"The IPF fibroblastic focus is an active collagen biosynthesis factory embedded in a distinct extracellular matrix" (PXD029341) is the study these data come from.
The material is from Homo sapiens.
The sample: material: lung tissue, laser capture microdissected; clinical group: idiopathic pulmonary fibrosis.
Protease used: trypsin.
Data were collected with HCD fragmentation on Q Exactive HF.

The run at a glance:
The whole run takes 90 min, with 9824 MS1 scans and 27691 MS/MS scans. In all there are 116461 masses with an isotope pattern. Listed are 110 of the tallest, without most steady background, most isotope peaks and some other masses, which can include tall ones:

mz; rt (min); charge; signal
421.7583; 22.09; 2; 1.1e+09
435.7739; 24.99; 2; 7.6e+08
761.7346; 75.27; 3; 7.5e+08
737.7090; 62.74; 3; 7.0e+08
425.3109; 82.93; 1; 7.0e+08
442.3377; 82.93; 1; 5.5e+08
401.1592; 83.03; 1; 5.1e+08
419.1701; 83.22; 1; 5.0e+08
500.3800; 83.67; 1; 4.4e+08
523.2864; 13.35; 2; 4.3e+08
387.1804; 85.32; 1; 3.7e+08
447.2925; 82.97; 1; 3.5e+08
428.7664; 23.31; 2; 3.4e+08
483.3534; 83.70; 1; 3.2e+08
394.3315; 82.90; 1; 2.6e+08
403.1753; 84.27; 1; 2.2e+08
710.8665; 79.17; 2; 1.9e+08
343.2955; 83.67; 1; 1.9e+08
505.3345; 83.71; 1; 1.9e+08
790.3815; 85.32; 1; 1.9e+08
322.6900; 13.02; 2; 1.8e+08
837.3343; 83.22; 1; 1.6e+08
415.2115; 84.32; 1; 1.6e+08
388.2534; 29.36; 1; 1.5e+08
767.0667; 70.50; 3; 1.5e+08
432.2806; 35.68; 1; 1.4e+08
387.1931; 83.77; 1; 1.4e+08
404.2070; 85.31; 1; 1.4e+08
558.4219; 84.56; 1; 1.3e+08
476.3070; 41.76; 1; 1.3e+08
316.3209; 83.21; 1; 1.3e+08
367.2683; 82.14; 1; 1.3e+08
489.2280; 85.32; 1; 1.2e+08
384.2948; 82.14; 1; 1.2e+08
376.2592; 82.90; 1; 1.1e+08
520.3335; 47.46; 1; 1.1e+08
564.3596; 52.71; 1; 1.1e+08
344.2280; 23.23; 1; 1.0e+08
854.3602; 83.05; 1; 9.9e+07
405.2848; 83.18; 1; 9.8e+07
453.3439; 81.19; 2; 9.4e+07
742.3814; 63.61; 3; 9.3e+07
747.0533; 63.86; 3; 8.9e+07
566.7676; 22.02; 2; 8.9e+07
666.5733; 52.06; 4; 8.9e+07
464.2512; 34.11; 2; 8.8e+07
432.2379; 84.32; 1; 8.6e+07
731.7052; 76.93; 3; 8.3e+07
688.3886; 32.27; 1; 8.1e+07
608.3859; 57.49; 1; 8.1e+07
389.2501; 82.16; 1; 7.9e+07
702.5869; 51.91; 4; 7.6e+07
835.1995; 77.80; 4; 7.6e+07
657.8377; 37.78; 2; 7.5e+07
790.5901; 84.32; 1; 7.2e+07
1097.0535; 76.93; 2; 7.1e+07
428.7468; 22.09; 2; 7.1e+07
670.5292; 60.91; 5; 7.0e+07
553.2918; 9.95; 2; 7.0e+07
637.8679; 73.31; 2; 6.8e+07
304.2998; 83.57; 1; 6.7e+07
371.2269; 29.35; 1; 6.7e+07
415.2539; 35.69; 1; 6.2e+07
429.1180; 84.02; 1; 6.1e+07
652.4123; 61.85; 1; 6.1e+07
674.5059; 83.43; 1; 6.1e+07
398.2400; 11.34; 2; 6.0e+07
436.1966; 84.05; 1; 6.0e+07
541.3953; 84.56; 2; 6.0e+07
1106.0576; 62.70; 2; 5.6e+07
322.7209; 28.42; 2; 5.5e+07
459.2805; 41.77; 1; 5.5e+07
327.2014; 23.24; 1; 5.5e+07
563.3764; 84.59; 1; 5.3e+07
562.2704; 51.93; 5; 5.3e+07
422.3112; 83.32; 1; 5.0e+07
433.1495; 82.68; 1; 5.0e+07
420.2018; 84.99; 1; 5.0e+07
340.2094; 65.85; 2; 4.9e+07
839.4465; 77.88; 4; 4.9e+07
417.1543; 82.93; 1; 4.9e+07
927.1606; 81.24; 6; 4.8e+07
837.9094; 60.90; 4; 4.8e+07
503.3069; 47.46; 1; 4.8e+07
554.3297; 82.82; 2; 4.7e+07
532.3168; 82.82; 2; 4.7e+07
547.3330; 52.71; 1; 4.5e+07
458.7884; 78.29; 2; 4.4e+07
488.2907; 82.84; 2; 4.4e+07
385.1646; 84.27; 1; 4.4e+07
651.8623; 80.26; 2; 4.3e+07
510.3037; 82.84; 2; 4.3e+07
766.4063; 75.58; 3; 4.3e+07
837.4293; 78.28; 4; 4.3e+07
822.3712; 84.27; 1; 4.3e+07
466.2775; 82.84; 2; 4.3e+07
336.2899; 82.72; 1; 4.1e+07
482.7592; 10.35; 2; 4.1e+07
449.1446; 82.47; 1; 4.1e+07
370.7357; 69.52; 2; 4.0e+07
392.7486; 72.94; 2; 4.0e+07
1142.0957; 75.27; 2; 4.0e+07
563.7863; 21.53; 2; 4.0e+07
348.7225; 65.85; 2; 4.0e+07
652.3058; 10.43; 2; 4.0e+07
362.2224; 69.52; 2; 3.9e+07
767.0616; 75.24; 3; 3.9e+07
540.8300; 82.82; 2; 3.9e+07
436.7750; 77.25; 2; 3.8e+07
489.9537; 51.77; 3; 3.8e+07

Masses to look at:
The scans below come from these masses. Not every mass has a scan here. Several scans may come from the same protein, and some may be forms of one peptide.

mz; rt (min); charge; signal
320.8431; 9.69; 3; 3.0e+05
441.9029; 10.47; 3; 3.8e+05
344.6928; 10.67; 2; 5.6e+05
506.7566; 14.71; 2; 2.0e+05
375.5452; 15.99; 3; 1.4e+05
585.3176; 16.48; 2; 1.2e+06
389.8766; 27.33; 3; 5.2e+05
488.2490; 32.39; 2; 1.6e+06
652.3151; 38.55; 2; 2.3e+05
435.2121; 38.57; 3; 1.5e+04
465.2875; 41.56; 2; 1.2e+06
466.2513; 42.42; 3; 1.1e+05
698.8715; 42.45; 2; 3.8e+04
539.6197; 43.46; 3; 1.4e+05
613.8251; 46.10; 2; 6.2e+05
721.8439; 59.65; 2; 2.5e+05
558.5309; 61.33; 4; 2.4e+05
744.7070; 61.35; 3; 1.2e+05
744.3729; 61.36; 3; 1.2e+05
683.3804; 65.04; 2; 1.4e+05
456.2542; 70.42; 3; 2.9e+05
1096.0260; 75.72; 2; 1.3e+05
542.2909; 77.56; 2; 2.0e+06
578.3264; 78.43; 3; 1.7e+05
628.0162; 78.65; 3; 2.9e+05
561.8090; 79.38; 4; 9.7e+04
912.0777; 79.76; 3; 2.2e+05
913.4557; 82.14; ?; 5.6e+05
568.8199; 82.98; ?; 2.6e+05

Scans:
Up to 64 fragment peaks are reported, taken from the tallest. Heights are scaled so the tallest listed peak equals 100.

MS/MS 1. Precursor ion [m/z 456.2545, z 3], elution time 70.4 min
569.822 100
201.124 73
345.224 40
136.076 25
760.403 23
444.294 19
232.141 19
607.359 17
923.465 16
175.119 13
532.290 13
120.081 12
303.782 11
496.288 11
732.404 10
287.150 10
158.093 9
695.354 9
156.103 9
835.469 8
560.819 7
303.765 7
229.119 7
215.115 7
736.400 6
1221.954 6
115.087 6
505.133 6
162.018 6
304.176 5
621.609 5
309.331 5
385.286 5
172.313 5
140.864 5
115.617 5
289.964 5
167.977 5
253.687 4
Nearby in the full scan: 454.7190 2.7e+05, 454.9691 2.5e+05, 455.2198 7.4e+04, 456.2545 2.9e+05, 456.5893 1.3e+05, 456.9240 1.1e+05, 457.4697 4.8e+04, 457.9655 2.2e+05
Marked peaks:
y(1) +R	175.119
y(2) +G	232.141
y(3) +I	345.224
y(4) +V	444.294
y(5) +Y	607.359
y(6) +E	736.400
y(7) +V	835.469
y(8) 2+ +R	496.288
y(9) 2+ +F	569.822
b(2) +DL	229.119
b(4) +FR	532.290
b(6) +VE	760.403
b(7) +Y	923.465
y(1)-NH3	158.093
y(2)-NH3	215.115
y(9)-H2O 2+	560.819
a(2)	201.124
a(6)	732.404
internal FR	304.176
Imm-F	120.081
Imm-Y	136.076
Sequences that fit:
1. DLFRVEYVIGR | 99%
Source protein: Coagulation factor XIII A chain (F13A1, P00488)

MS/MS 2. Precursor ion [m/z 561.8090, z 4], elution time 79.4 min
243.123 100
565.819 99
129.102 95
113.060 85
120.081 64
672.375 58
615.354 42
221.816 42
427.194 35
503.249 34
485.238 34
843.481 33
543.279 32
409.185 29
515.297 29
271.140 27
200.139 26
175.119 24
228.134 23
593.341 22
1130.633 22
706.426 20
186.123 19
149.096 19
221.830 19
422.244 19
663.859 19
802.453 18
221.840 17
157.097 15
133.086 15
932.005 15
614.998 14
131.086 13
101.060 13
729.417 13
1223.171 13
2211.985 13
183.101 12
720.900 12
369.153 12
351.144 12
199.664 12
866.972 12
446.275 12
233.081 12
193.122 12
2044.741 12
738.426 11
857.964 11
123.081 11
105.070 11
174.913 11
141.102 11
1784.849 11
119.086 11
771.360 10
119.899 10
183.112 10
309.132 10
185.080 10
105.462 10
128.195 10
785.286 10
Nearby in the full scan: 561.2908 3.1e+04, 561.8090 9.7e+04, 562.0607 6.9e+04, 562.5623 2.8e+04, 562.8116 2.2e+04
Marked peaks:
y(1) +R	175.119
y(3) +K[Methyl]E	446.275
y(4) +F	593.341
y(5) +L	706.426
y(6) +H	843.481
y(6) 2+	422.244
y(8) 2+ +SV	515.297
y(9) +T	1130.633
y(9) 2+	565.819
y(10) 2+ +V	615.354
y(11) 2+ +N	672.375
y(13) 2+ +FL	802.453
y(14) 2+ +E	866.972
b(2) +GV	157.097
b(3) +N	271.140
y(11)-NH3 2+	663.859
y(14)-H2O 2+	857.964
b(7)-NH3	771.360
a(2)	129.102
internal NL-CO	200.139
internal NL	228.134
internal NLQE	485.238
Imm-F	120.081
Sequences that fit:
1. GVNLQEFLNVTSVHLFK[Methyl]ER | 75%
2. GVNLQEFLNVTSVHLFKE[Methyl]R | 15%
Same sequence; the site is what is uncertain.
Source protein: Coagulation factor XIII A chain (F13A1, P00488)

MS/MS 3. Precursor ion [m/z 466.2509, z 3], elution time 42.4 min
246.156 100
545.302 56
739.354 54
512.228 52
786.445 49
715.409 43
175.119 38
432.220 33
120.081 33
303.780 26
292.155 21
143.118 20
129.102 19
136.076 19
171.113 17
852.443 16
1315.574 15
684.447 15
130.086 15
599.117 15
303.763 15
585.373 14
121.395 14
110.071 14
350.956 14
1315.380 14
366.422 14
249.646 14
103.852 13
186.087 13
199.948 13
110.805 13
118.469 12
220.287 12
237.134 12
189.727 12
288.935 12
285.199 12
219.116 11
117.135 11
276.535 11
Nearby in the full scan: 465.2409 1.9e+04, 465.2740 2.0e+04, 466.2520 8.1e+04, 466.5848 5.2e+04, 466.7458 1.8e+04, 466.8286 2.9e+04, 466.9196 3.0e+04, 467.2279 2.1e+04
Marked peaks:
y(1) +R	175.119
y(2) +A	246.156
y(4) +AD	432.220
y(5) +L	545.302
y(7) +GL	715.409
y(8) +A	786.445
b(2) +HV	237.134
b(5) +GM[Oxidation]A	512.228
b(8) +VAG	739.354
b(9) +L	852.443
internal AV-CO	143.118
internal AV	171.113
Imm-H	110.071
Sequences that fit:
1. HVGM[Oxidation]AVAGLLADAR | 99%
Source protein: Proteasome subunit alpha type-3 (PSMA3, P25788)

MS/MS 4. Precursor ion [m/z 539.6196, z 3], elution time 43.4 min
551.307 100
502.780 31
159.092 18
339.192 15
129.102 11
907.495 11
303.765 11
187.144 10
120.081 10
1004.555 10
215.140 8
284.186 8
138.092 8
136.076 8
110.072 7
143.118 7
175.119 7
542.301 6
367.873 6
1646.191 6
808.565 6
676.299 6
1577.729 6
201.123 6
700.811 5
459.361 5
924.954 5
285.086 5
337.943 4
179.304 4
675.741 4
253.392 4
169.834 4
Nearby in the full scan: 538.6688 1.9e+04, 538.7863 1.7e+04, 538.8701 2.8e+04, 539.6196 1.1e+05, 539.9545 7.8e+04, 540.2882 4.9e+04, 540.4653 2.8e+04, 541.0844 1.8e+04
Marked peaks:
y(1) +R	175.119
y(8)	907.495
y(9) +P	1004.555
y(9) 2+	502.780
y(10) 2+ +P	551.307
b(2) +IT	215.140
y(10)-H2O 2+	542.301
a(2)	187.144
Imm-Y	136.076
Imm-W	159.092
Sequences that fit:
1. ITWDPPSSPVK[Methyl]GYR | 35%
Source protein: Collagen alpha-1(XIV) chain (COL14A1, Q05707), if the peptide is right

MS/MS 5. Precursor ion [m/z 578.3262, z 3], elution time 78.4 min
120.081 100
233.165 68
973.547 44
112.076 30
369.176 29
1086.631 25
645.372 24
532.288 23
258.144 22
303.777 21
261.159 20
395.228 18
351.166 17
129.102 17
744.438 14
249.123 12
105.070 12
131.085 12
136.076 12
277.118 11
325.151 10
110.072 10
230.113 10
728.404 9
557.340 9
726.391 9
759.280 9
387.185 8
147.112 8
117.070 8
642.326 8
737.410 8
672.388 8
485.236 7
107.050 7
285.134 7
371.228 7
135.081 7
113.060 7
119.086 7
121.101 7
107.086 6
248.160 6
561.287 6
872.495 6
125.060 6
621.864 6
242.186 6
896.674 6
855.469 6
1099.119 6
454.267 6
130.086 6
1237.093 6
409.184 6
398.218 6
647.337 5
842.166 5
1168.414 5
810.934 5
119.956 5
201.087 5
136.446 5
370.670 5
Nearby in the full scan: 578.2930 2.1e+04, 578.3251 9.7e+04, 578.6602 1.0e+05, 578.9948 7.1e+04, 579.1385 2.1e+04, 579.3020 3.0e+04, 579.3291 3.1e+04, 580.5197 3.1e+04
Marked peaks:
y(1) +K	147.112
y(2) +T	248.160
y(3) +F	395.228
y(4) +H	532.288
y(5) +L	645.372
y(6) +V	744.438
y(7) +Q	872.495
y(8) +T	973.547
y(9) +I	1086.631
y(10) 2+ +K[Formyl]	621.864
y(11) 2+ +T	672.388
b(2) +LF	261.159
b(5) +ETK[Formyl]	647.337
y(1)-H2O	129.102
y(1)-NH3	130.086
y(7)-NH3	855.469
a(2)	233.165
internal TQ	230.113
internal FT	249.123
internal TK[Formyl]	258.144
internal FE	277.118
internal HF	285.134
internal ETK[Formyl]-H2O	369.176
internal TK[Formyl]I	371.228
internal ETK[Formyl]	387.185
internal LHF	398.218
Imm-H	110.072
Imm-F	120.081
Sequences that fit:
1. LFETK[Formyl]ITQVLHFTK | 90%
Source protein: Complement C4-B (C4B, P0C0L5) (or a close relative)

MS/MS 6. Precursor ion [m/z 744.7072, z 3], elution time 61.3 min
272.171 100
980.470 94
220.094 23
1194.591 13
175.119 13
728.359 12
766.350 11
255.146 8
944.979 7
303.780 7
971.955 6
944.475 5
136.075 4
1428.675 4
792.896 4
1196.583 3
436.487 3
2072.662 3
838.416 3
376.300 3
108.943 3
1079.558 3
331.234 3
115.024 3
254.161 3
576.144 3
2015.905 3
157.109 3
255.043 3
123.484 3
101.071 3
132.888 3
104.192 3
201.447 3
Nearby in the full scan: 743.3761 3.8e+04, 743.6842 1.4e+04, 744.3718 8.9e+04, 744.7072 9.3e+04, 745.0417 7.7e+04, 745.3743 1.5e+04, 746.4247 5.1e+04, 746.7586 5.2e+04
Marked peaks:
y(1) +R	175.119
y(2) +P	272.171
b(7)	838.416
b(9) +QI	1079.558
b(10) +D	1194.591
b(12) +FS	1428.675
b(13) 2+ +R	792.896
b(16) 2+ +PYD	980.470
y(1)-H2O	157.109
y(2)-H2O	254.161
y(2)-NH3	255.146
b(16)-NH3 2+	971.955
Imm-Q	101.071
Imm-Y	136.075
Sequences that fit:
1. RGQSFYVQIDFSRPYDPR isolated at M+1 | 90%
Source protein: Coagulation factor XIII A chain (F13A1, P00488)

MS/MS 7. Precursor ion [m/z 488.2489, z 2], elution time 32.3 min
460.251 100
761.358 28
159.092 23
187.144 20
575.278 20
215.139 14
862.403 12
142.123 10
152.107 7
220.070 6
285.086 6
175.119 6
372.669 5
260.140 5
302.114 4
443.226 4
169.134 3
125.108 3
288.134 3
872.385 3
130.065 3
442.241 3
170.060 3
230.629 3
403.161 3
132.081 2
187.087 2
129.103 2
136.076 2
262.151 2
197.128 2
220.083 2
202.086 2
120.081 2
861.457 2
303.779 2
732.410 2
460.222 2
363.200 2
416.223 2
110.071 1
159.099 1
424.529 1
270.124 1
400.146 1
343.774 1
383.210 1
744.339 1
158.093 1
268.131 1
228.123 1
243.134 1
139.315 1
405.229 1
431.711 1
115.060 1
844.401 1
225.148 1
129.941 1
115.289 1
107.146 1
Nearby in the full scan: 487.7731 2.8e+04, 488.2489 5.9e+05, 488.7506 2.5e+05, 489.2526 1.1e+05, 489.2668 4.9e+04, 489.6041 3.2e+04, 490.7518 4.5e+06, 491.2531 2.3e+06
Marked peaks:
y(1) +R	175.119
y(2) +S	262.151
y(3) +T	363.200
y(4) +P	460.251
y(4) 2+	230.629
y(5) +D	575.278
y(6) +W	761.358
y(7) +T	862.403
y(7) 2+	431.711
b(2) +LT	215.139
y(1)-NH3	158.093
y(4)-H2O	442.241
y(4)-NH3	443.226
y(6)-NH3	744.339
y(6)-NH3 2+	372.669
y(7)-H2O	844.401
b(2)-H2O	197.128
b(3)-H2O	383.210
a(2)	187.144
internal TW-CO	260.140
internal TW-H2O	270.124
internal TW	288.134
internal WD	302.114
internal TWD	403.161
Imm-W	159.092
Sequences that fit:
1. LTWDPTSR | 99%
Source protein: Collagen alpha-1(XIV) chain (COL14A1, Q05707)

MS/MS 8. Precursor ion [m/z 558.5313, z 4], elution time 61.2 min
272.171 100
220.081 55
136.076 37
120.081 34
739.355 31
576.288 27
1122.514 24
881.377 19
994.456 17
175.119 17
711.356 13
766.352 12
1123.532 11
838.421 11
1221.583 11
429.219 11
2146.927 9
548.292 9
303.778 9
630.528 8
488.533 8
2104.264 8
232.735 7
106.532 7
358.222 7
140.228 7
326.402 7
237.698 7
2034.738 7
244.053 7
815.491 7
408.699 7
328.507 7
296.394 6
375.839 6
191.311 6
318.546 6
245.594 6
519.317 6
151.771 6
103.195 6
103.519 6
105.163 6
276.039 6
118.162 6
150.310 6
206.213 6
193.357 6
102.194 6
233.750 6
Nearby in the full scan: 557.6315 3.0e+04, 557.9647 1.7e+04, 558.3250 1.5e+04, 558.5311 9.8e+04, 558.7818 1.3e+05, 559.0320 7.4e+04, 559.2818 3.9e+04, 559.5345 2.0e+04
Marked peaks:
y(1) +R	175.119
y(2) +P	272.171
b(4)	429.219
b(5) +F	576.288
b(6) +Y	739.355
b(7) +V	838.421
a(5)	548.292
a(6)	711.356
Imm-F	120.081
Imm-Y	136.076
Sequences that fit:
1. RGQSFYVQIDFSRPYDPR | 90%
Source protein: Coagulation factor XIII A chain (F13A1, P00488)

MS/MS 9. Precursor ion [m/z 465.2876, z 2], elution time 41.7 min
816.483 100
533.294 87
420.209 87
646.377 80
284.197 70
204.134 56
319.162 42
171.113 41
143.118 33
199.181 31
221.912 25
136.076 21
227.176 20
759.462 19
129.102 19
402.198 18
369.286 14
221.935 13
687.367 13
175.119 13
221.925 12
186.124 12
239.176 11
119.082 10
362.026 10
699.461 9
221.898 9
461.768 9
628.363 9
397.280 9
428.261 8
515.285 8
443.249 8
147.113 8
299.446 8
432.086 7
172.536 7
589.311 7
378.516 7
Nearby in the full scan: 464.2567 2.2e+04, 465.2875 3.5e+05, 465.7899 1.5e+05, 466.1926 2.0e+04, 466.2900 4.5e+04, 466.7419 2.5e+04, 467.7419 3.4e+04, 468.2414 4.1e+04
Marked peaks:
y(1) +K	147.113
y(2) +G	204.134
y(3) +D	319.162
y(4) +T	420.209
y(5) +I	533.294
y(6) +L	646.377
y(7) +I	759.462
y(8) +G	816.483
b(2) +IG	171.113
b(3) +I	284.197
b(4) +L	397.280
y(1)-H2O	129.102
y(2)-H2O	186.124
y(4)-H2O	402.198
y(5)-H2O	515.285
y(6)-H2O	628.363
a(2)	143.118
a(4)	369.286
internal IL-CO	199.181
internal IL	227.176
internal LITD	443.249
Sequences that fit:
1. IGILITDGK | 95%
Source protein: Collagen alpha-1(XIV) chain (COL14A1, Q05707)

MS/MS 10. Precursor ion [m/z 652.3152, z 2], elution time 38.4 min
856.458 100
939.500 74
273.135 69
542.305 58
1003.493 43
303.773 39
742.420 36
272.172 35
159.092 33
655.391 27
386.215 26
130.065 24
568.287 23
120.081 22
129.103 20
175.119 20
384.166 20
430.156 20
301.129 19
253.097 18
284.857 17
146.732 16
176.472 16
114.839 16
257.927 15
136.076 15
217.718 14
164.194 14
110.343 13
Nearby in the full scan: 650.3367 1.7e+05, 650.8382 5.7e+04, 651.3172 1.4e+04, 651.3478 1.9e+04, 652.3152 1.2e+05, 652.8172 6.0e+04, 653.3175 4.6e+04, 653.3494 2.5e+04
Marked peaks:
y(1) +R	175.119
y(2) +P	272.172
y(3) +N	386.215
y(5) +GV	542.305
y(6) +L	655.391
y(7) +S	742.420
y(8) +N	856.458
y(9) +M[Oxidation]	1003.493
b(2) +NW	301.129
y(9)-CH4SO	939.500
b(3)-CH4SO	384.166
b(3)-H2O	430.156
a(2)	273.135
Imm-W	159.092
Sequences that fit:
1. NWM[Oxidation]NSLGVNPR | 99%
Source protein: Plastin-2 (LCP1, P13796)

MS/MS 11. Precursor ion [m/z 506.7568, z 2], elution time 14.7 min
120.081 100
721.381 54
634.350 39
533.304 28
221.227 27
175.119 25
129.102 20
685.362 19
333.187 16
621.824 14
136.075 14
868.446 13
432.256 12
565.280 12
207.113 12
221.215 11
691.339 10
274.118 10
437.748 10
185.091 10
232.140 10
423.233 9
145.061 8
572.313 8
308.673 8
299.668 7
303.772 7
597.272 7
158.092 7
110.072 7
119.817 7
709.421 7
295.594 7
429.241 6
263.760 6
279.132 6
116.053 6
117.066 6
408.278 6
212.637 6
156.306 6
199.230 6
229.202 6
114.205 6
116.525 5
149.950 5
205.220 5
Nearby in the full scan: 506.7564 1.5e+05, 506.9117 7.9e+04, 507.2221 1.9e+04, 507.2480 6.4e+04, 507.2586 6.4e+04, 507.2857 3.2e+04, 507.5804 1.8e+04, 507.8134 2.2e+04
Marked peaks:
y(1) +R	175.119
y(2) +G	232.140
y(3) +T	333.187
y(4) +V	432.256
y(5) +T	533.304
y(6) +T	634.350
y(7) +S	721.381
y(8) +F	868.446
b(2) +GS	145.061
y(1)-NH3	158.092
y(6)-H2O 2+	308.673
b(3)-H2O	274.118
a(2)	117.066
Imm-F	120.081
Sequences that fit:
1. GSFSTTVTGR | 99%
Source protein: Apolipoprotein(a) (LPA, P08519)

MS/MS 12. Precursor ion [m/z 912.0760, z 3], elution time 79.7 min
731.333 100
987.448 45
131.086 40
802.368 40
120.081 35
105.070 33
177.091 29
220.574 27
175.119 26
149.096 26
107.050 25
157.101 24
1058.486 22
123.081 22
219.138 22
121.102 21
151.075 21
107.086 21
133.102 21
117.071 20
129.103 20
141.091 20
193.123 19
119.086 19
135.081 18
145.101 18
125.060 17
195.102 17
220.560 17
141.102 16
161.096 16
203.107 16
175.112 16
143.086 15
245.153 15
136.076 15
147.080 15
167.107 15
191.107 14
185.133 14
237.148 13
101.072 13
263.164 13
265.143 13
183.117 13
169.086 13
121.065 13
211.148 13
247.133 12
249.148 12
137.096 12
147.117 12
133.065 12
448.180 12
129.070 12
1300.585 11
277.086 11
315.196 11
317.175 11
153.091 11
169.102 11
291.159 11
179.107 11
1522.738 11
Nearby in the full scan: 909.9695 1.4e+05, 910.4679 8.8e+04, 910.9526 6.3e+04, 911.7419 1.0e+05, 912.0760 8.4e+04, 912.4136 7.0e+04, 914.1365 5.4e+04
Marked peaks: none
Sequences that fit: not identified

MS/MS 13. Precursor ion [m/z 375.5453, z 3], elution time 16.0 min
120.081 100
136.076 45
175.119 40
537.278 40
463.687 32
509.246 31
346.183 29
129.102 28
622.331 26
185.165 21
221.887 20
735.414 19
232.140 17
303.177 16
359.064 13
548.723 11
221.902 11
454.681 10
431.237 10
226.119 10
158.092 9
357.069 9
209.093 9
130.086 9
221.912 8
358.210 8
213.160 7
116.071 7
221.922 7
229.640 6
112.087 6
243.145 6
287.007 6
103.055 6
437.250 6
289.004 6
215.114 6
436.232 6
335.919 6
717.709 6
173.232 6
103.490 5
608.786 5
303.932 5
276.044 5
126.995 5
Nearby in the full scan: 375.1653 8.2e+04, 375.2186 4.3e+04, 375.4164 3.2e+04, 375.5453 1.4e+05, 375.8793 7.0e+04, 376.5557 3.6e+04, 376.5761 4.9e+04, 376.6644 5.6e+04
Marked peaks:
y(1) +R	175.119
y(2) +G	232.140
y(3) +N	346.183
y(4) +Y	509.246
y(5) +L	622.331
y(6) +L	735.414
y(1)-NH3	158.092
y(2)-NH3	215.114
b(4)-H2O 2+	243.145
Imm-R-NH3	112.087
Imm-F	120.081
Imm-Y	136.076
Sequences that fit:
1. FNKLLYNGR | 99%
Source protein: Collagen alpha-1(VIII) chain (COL8A1, P27658)

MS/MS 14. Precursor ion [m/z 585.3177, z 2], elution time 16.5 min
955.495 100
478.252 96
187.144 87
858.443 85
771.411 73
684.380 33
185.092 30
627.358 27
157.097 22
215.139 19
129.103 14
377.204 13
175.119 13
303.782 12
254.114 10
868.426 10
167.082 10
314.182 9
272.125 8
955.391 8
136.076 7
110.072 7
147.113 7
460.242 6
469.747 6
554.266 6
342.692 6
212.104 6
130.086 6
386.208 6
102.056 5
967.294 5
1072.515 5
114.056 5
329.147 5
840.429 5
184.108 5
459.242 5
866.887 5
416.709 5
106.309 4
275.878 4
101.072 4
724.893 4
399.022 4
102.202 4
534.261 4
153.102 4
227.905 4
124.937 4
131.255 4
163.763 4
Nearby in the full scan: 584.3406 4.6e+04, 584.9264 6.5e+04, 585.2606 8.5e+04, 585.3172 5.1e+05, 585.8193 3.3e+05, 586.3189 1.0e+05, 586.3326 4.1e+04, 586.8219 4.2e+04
Marked peaks:
y(1) +R	175.119
y(5)	627.358
y(5) 2+	314.182
y(6) +G	684.380
y(6) 2+	342.692
y(7) +S	771.411
y(7) 2+	386.208
y(8) +S	858.443
y(9) +P	955.495
y(9) 2+	478.252
b(2) +TL	215.139
y(7)-H2O 2+	377.204
y(8)-H2O	840.429
a(2)	187.144
internal PS-CO	157.097
internal PS-H2O	167.082
internal PS	185.092
internal PSS-H2O	254.114
internal PSS	272.125
internal PSSG	329.147
Imm-Q	101.072
Sequences that fit:
1. TLPSSGPQNLR | 99%
Source protein: Collagen alpha-1(XIV) chain (COL14A1, Q05707)

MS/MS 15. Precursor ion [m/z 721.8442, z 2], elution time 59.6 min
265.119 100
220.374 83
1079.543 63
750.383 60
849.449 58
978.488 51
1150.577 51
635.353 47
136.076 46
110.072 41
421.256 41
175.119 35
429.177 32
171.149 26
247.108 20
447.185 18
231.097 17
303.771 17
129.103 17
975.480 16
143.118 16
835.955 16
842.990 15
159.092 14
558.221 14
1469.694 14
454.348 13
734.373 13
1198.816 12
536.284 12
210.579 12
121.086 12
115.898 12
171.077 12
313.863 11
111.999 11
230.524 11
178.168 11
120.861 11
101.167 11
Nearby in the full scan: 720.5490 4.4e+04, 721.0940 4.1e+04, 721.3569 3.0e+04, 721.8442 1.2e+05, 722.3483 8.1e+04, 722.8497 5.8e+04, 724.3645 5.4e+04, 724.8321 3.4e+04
Marked peaks:
y(1) +R	175.119
y(3) +FV	421.256
y(4) +D	536.284
y(5) +V	635.353
y(6) +D	750.383
y(7) +V	849.449
y(8) +E	978.488
y(9) +T	1079.543
y(10) +A	1150.577
b(4)-H2O	447.185
a(2)	265.119
internal TE	231.097
Imm-Y	136.076
Sequences that fit:
1. EYATEVDVDFVR | 99%
Source protein: AP-1 complex subunit beta-1 (AP1B1, Q10567) (or a close relative)

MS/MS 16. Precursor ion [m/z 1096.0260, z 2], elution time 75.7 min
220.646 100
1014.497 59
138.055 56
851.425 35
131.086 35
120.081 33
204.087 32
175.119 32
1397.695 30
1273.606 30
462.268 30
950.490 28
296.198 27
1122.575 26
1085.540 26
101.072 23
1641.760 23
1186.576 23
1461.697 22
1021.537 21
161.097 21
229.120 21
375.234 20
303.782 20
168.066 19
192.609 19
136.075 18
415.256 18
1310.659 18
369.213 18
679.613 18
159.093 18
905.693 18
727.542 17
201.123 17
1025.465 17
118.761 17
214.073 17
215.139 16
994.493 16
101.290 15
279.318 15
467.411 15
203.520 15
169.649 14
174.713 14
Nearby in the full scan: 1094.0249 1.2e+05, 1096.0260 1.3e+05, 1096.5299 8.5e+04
Marked peaks:
y(1) +R	175.119
y(3) +SL	375.234
y(4) +S	462.268
y(7) +M[Oxidation]EL	851.425
y(8) +Y	1014.497
y(9) +A	1085.540
y(10) +T	1186.576
y(11) +S	1273.606
y(13) +ST	1461.697
b(2) +VT	201.123
b(4) +IT	415.256
y(8)-CH4SO	950.490
y(9)-CH4SO	1021.537
y(10)-CH4SO	1122.575
y(12)-CH4SO	1310.659
y(13)-CH4SO	1397.695
y(15)-CH4SO	1641.760
b(3)-H2O	296.198
Imm-Y	136.075
Sequences that fit:
1. VTITADESTSTAYM[Oxidation]ELSSLR | 99%
Source protein: Immunoglobulin heavy variable 1-69D (IGHV1-69D, A0A0B4J2H0)

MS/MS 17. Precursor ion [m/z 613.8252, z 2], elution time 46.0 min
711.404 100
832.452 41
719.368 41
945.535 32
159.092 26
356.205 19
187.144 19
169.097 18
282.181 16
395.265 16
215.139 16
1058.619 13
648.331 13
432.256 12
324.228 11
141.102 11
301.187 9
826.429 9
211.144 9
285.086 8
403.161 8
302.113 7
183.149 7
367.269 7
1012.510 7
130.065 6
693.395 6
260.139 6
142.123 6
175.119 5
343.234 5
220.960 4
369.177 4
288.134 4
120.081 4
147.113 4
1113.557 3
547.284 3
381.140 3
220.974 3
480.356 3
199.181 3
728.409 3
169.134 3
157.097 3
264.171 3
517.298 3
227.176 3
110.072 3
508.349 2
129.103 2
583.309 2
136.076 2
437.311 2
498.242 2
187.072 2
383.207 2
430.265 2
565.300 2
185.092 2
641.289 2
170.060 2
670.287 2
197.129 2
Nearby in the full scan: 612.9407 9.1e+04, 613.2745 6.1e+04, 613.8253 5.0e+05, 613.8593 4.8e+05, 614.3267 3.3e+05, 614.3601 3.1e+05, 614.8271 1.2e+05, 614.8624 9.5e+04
Marked peaks:
y(1) +K	147.113
y(3) +PV	343.234
y(4) +S	430.265
y(5) +S	517.298
y(7) +PP	711.404
y(7) 2+	356.205
y(8) +D	826.429
y(9) +W	1012.510
y(10) +T	1113.557
b(2) +IT	215.139
y(1)-H2O	129.103
y(7)-H2O	693.395
b(2)-H2O	197.129
b(3)-H2O	383.207
a(2)	187.144
internal PPSS	369.177
internal TWD	403.161
internal PPSSPV	565.300
Imm-W	159.092
Sequences that fit:
1. ITWDPPSSPVK | 99%
Source protein: Collagen alpha-1(XIV) chain (COL14A1, Q05707)
Probable second peptide in the scan: APILIATDVASR (2+), giving b(2) 169.097, y(1) 175.119, b(3) 282.181, b(4) 395.265, y(4) 432.256, b(5) 508.349, y(5) 547.284, y(6) 648.331, y(7) 719.368, y(8) 832.452, y(9) 945.535, y(10) 1058.619

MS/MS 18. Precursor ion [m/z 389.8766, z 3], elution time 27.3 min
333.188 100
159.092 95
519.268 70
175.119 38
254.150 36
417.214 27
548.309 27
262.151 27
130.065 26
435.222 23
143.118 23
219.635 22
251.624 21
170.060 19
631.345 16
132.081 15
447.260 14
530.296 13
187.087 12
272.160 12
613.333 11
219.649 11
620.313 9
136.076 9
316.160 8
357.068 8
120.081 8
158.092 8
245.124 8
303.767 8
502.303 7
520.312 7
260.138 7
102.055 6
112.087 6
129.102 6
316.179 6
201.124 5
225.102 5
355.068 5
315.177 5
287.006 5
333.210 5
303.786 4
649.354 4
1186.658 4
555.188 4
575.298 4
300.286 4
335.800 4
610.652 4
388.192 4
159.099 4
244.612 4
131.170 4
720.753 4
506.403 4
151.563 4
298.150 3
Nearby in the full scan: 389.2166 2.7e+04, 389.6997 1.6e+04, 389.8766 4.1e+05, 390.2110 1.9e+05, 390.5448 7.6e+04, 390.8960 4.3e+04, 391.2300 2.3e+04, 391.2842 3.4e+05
Marked peaks:
y(1) +R	175.119
y(2) +S	262.151
y(3) +A	333.188
y(4) +W	519.268
y(4) 2+	260.138
y(5) +T	620.313
b(2) +EK[Methyl]	272.160
b(3) +Y	435.222
b(4) +L	548.309
b(5) +T	649.354
y(1)-NH3	158.092
y(2)-NH3	245.124
y(3)-H2O	315.177
y(3)-NH3	316.160
y(4)-NH3 2+	251.624
b(2)-H2O	254.150
b(3)-H2O	417.214
b(4)-H2O	530.296
b(5)-H2O	631.345
b(5)-H2O 2+	316.179
a(1)	102.055
a(4)	520.312
Imm-R-NH3	112.087
Imm-Y	136.076
Imm-W	159.092
Sequences that fit:
1. EK[Methyl]YLTWASR | 75%
2. E[Methyl]KYLTWASR | 15%
Same sequence; the site is what is uncertain.
Source protein: Immunoglobulin alpha-2 heavy chain (P0DOX2) (or a close relative)

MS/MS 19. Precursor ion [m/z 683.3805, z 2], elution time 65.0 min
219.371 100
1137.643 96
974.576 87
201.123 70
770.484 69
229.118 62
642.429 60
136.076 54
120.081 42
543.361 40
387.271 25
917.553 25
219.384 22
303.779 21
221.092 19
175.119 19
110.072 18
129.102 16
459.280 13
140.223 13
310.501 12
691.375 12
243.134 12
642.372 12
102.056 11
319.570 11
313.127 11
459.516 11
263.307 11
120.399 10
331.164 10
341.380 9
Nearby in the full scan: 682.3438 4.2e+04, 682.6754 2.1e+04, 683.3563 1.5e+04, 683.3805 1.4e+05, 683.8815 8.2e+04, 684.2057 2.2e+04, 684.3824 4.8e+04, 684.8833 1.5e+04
Marked peaks:
y(1) +R	175.119
y(3) +VL	387.271
y(4) +K[Formyl]	543.361
y(5) +V	642.429
y(6) +Q	770.484
y(7) +F	917.553
y(7) 2+	459.280
y(8) +G	974.576
y(9) +Y	1137.643
b(2) +VE	229.118
a(2)	201.123
internal YG	221.092
Imm-E	102.056
Imm-F	120.081
Imm-Y	136.076
Sequences that fit:
1. VEYGFQVK[Formyl]VLR | 90%
Source protein: Complement C4-B (C4B, P0C0L5) (or a close relative)

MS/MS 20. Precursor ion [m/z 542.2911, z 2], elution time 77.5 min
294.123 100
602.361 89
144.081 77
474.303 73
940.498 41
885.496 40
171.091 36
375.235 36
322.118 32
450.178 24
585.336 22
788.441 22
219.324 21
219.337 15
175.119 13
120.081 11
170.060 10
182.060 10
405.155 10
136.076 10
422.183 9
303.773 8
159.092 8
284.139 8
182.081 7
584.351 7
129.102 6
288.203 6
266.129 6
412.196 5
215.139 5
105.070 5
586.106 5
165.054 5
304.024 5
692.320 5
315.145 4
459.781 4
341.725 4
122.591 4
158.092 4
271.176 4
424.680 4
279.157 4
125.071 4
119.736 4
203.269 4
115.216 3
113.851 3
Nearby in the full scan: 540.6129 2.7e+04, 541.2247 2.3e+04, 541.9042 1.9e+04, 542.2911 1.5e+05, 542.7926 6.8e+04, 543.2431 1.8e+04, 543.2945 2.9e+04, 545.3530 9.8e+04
Marked peaks: none
Sequences that fit: no confident match

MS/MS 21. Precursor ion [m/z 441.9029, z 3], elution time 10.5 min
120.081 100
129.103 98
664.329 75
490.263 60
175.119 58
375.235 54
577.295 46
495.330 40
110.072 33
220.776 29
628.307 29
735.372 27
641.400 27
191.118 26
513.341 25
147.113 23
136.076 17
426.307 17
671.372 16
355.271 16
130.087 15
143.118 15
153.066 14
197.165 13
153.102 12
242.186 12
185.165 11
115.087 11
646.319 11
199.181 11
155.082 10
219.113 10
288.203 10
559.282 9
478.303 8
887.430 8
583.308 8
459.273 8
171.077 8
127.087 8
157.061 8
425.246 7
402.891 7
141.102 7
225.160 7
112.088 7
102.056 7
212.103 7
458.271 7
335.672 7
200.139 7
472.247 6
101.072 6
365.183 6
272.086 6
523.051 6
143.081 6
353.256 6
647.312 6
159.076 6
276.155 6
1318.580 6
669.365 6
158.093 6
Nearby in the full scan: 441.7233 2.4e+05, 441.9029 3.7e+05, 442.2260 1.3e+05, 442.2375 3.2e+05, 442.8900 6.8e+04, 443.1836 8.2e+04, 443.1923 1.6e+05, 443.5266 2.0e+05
Marked peaks:
y(1) +R	175.119
y(2) +L	288.203
y(3) +S	375.235
y(4) +D	490.263
y(5) +S	577.295
y(6) +S	664.329
b(2) +KL	242.186
b(3) +I	355.271
b(4) +A	426.307
b(5) +S	513.341
y(1)-NH3	158.093
y(4)-H2O	472.247
y(5)-H2O	559.282
y(6)-H2O	646.319
b(2)-NH3	225.160
b(5)-H2O	495.330
Imm-R-NH3	112.088
Sequences that fit:
1. KLIASM[Oxidation]SSDSLR | 99%
Source protein: Coagulation factor XIII A chain (F13A1, P00488)

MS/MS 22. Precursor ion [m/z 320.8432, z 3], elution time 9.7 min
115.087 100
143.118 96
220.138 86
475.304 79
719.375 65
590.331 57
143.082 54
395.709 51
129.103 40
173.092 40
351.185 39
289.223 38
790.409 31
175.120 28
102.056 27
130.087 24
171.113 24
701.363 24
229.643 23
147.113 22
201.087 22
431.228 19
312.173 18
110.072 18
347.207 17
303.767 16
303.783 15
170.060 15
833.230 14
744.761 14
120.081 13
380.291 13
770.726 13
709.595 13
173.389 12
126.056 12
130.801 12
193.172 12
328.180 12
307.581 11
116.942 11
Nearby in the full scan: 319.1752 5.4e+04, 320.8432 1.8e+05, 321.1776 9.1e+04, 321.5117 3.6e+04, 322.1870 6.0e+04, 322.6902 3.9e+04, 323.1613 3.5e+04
Marked peaks:
y(1) +K	147.113
y(2) +K[Methyl]	289.223
y(3) +W	475.304
y(4) +D	590.331
y(5) +E	719.375
y(6) +A	790.409
y(6) 2+	395.709
y(7) 2+ +A	431.228
b(2) +VA	171.113
y(1)-H2O	129.103
y(1)-NH3	130.087
y(3)-NH3 2+	229.643
y(5)-H2O	701.363
y(5)-H2O 2+	351.185
a(2)	143.118
internal AA-CO	115.087
internal AA	143.082
internal AE-CO	173.092
internal AE	201.087
Imm-E	102.056
Sequences that fit:
1. VAAEDWK[Methyl]K | 90%
Source protein: Immunoglobulin alpha-2 heavy chain (P0DOX2) (or a close relative)

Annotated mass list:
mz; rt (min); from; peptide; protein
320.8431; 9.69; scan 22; VAAEDWK[Methyl]K; Immunoglobulin alpha-2 heavy chain (P0DOX2) (or a close relative)
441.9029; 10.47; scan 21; KLIASM[Oxidation]SSDSLR; F13A1
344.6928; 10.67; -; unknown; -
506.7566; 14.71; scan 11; GSFSTTVTGR; LPA
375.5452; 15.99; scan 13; FNKLLYNGR; COL8A1
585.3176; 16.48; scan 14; TLPSSGPQNLR; COL14A1
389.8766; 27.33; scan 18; EK[Methyl]YLTWASR (site uncertain); Immunoglobulin alpha-2 heavy chain (P0DOX2) (or a close relative)
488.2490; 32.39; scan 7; LTWDPTSR; COL14A1
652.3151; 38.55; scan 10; NWM[Oxidation]NSLGVNPR; LCP1
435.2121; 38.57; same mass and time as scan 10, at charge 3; NWM[Oxidation]NSLGVNPR; LCP1
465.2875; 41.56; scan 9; IGILITDGK; COL14A1
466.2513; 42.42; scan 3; HVGM[Oxidation]AVAGLLADAR; PSMA3
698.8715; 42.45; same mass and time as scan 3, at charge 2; HVGM[Oxidation]AVAGLLADAR; PSMA3
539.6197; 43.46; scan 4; ITWDPPSSPVK[Methyl]GYR (only a guess); COL14A1, if the peptide is right
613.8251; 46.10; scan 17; ITWDPPSSPVK; COL14A1
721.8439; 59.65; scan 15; EYATEVDVDFVR; AP1B1 (or a close relative)
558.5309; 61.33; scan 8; RGQSFYVQIDFSRPYDPR; F13A1
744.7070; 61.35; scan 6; RGQSFYVQIDFSRPYDPR isolated at M+1; F13A1
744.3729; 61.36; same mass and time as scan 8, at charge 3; RGQSFYVQIDFSRPYDPR; F13A1
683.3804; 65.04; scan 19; VEYGFQVK[Formyl]VLR; C4B (or a close relative)
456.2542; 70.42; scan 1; DLFRVEYVIGR; F13A1
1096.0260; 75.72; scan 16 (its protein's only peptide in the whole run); VTITADESTSTAYM[Oxidation]ELSSLR; IGHV1-69D (rests on one peptide)
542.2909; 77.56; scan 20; unknown; -
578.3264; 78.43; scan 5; LFETK[Formyl]ITQVLHFTK; C4B (or a close relative)
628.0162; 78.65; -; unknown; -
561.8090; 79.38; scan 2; GVNLQEFLNVTSVHLFK[Methyl]ER (site uncertain); F13A1
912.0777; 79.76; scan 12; unknown; -
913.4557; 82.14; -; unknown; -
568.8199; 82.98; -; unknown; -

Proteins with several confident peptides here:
- Scans 1, 2, 6, 8 and 21: 4 peptides of Coagulation factor XIII A chain (F13A1, P00488). These scans cover residues 39-57, 79-96, 98-108 and 705-716 of its 732 residues.
- Scans 5 and 19: 2 peptides of Complement C4-B (C4B, P0C0L5). These scans cover residues 1623-1633 and 1642-1655 of its 1744 residues. Each could also come from a close relative.
- Scans 7, 9, 14 and 17: 4 peptides of Collagen alpha-1(XIV) chain (COL14A1, Q05707). These scans cover residues 262-270, 553-560, 826-836 and 847-857 of its 1796 residues. Scan 4 may belong here too.
- Scans 18 and 22: 2 peptides of Immunoglobulin alpha-2 heavy chain (P0DOX2). These scans cover residues 376-384 and 402-409 of its 455 residues. Each could also come from a close relative.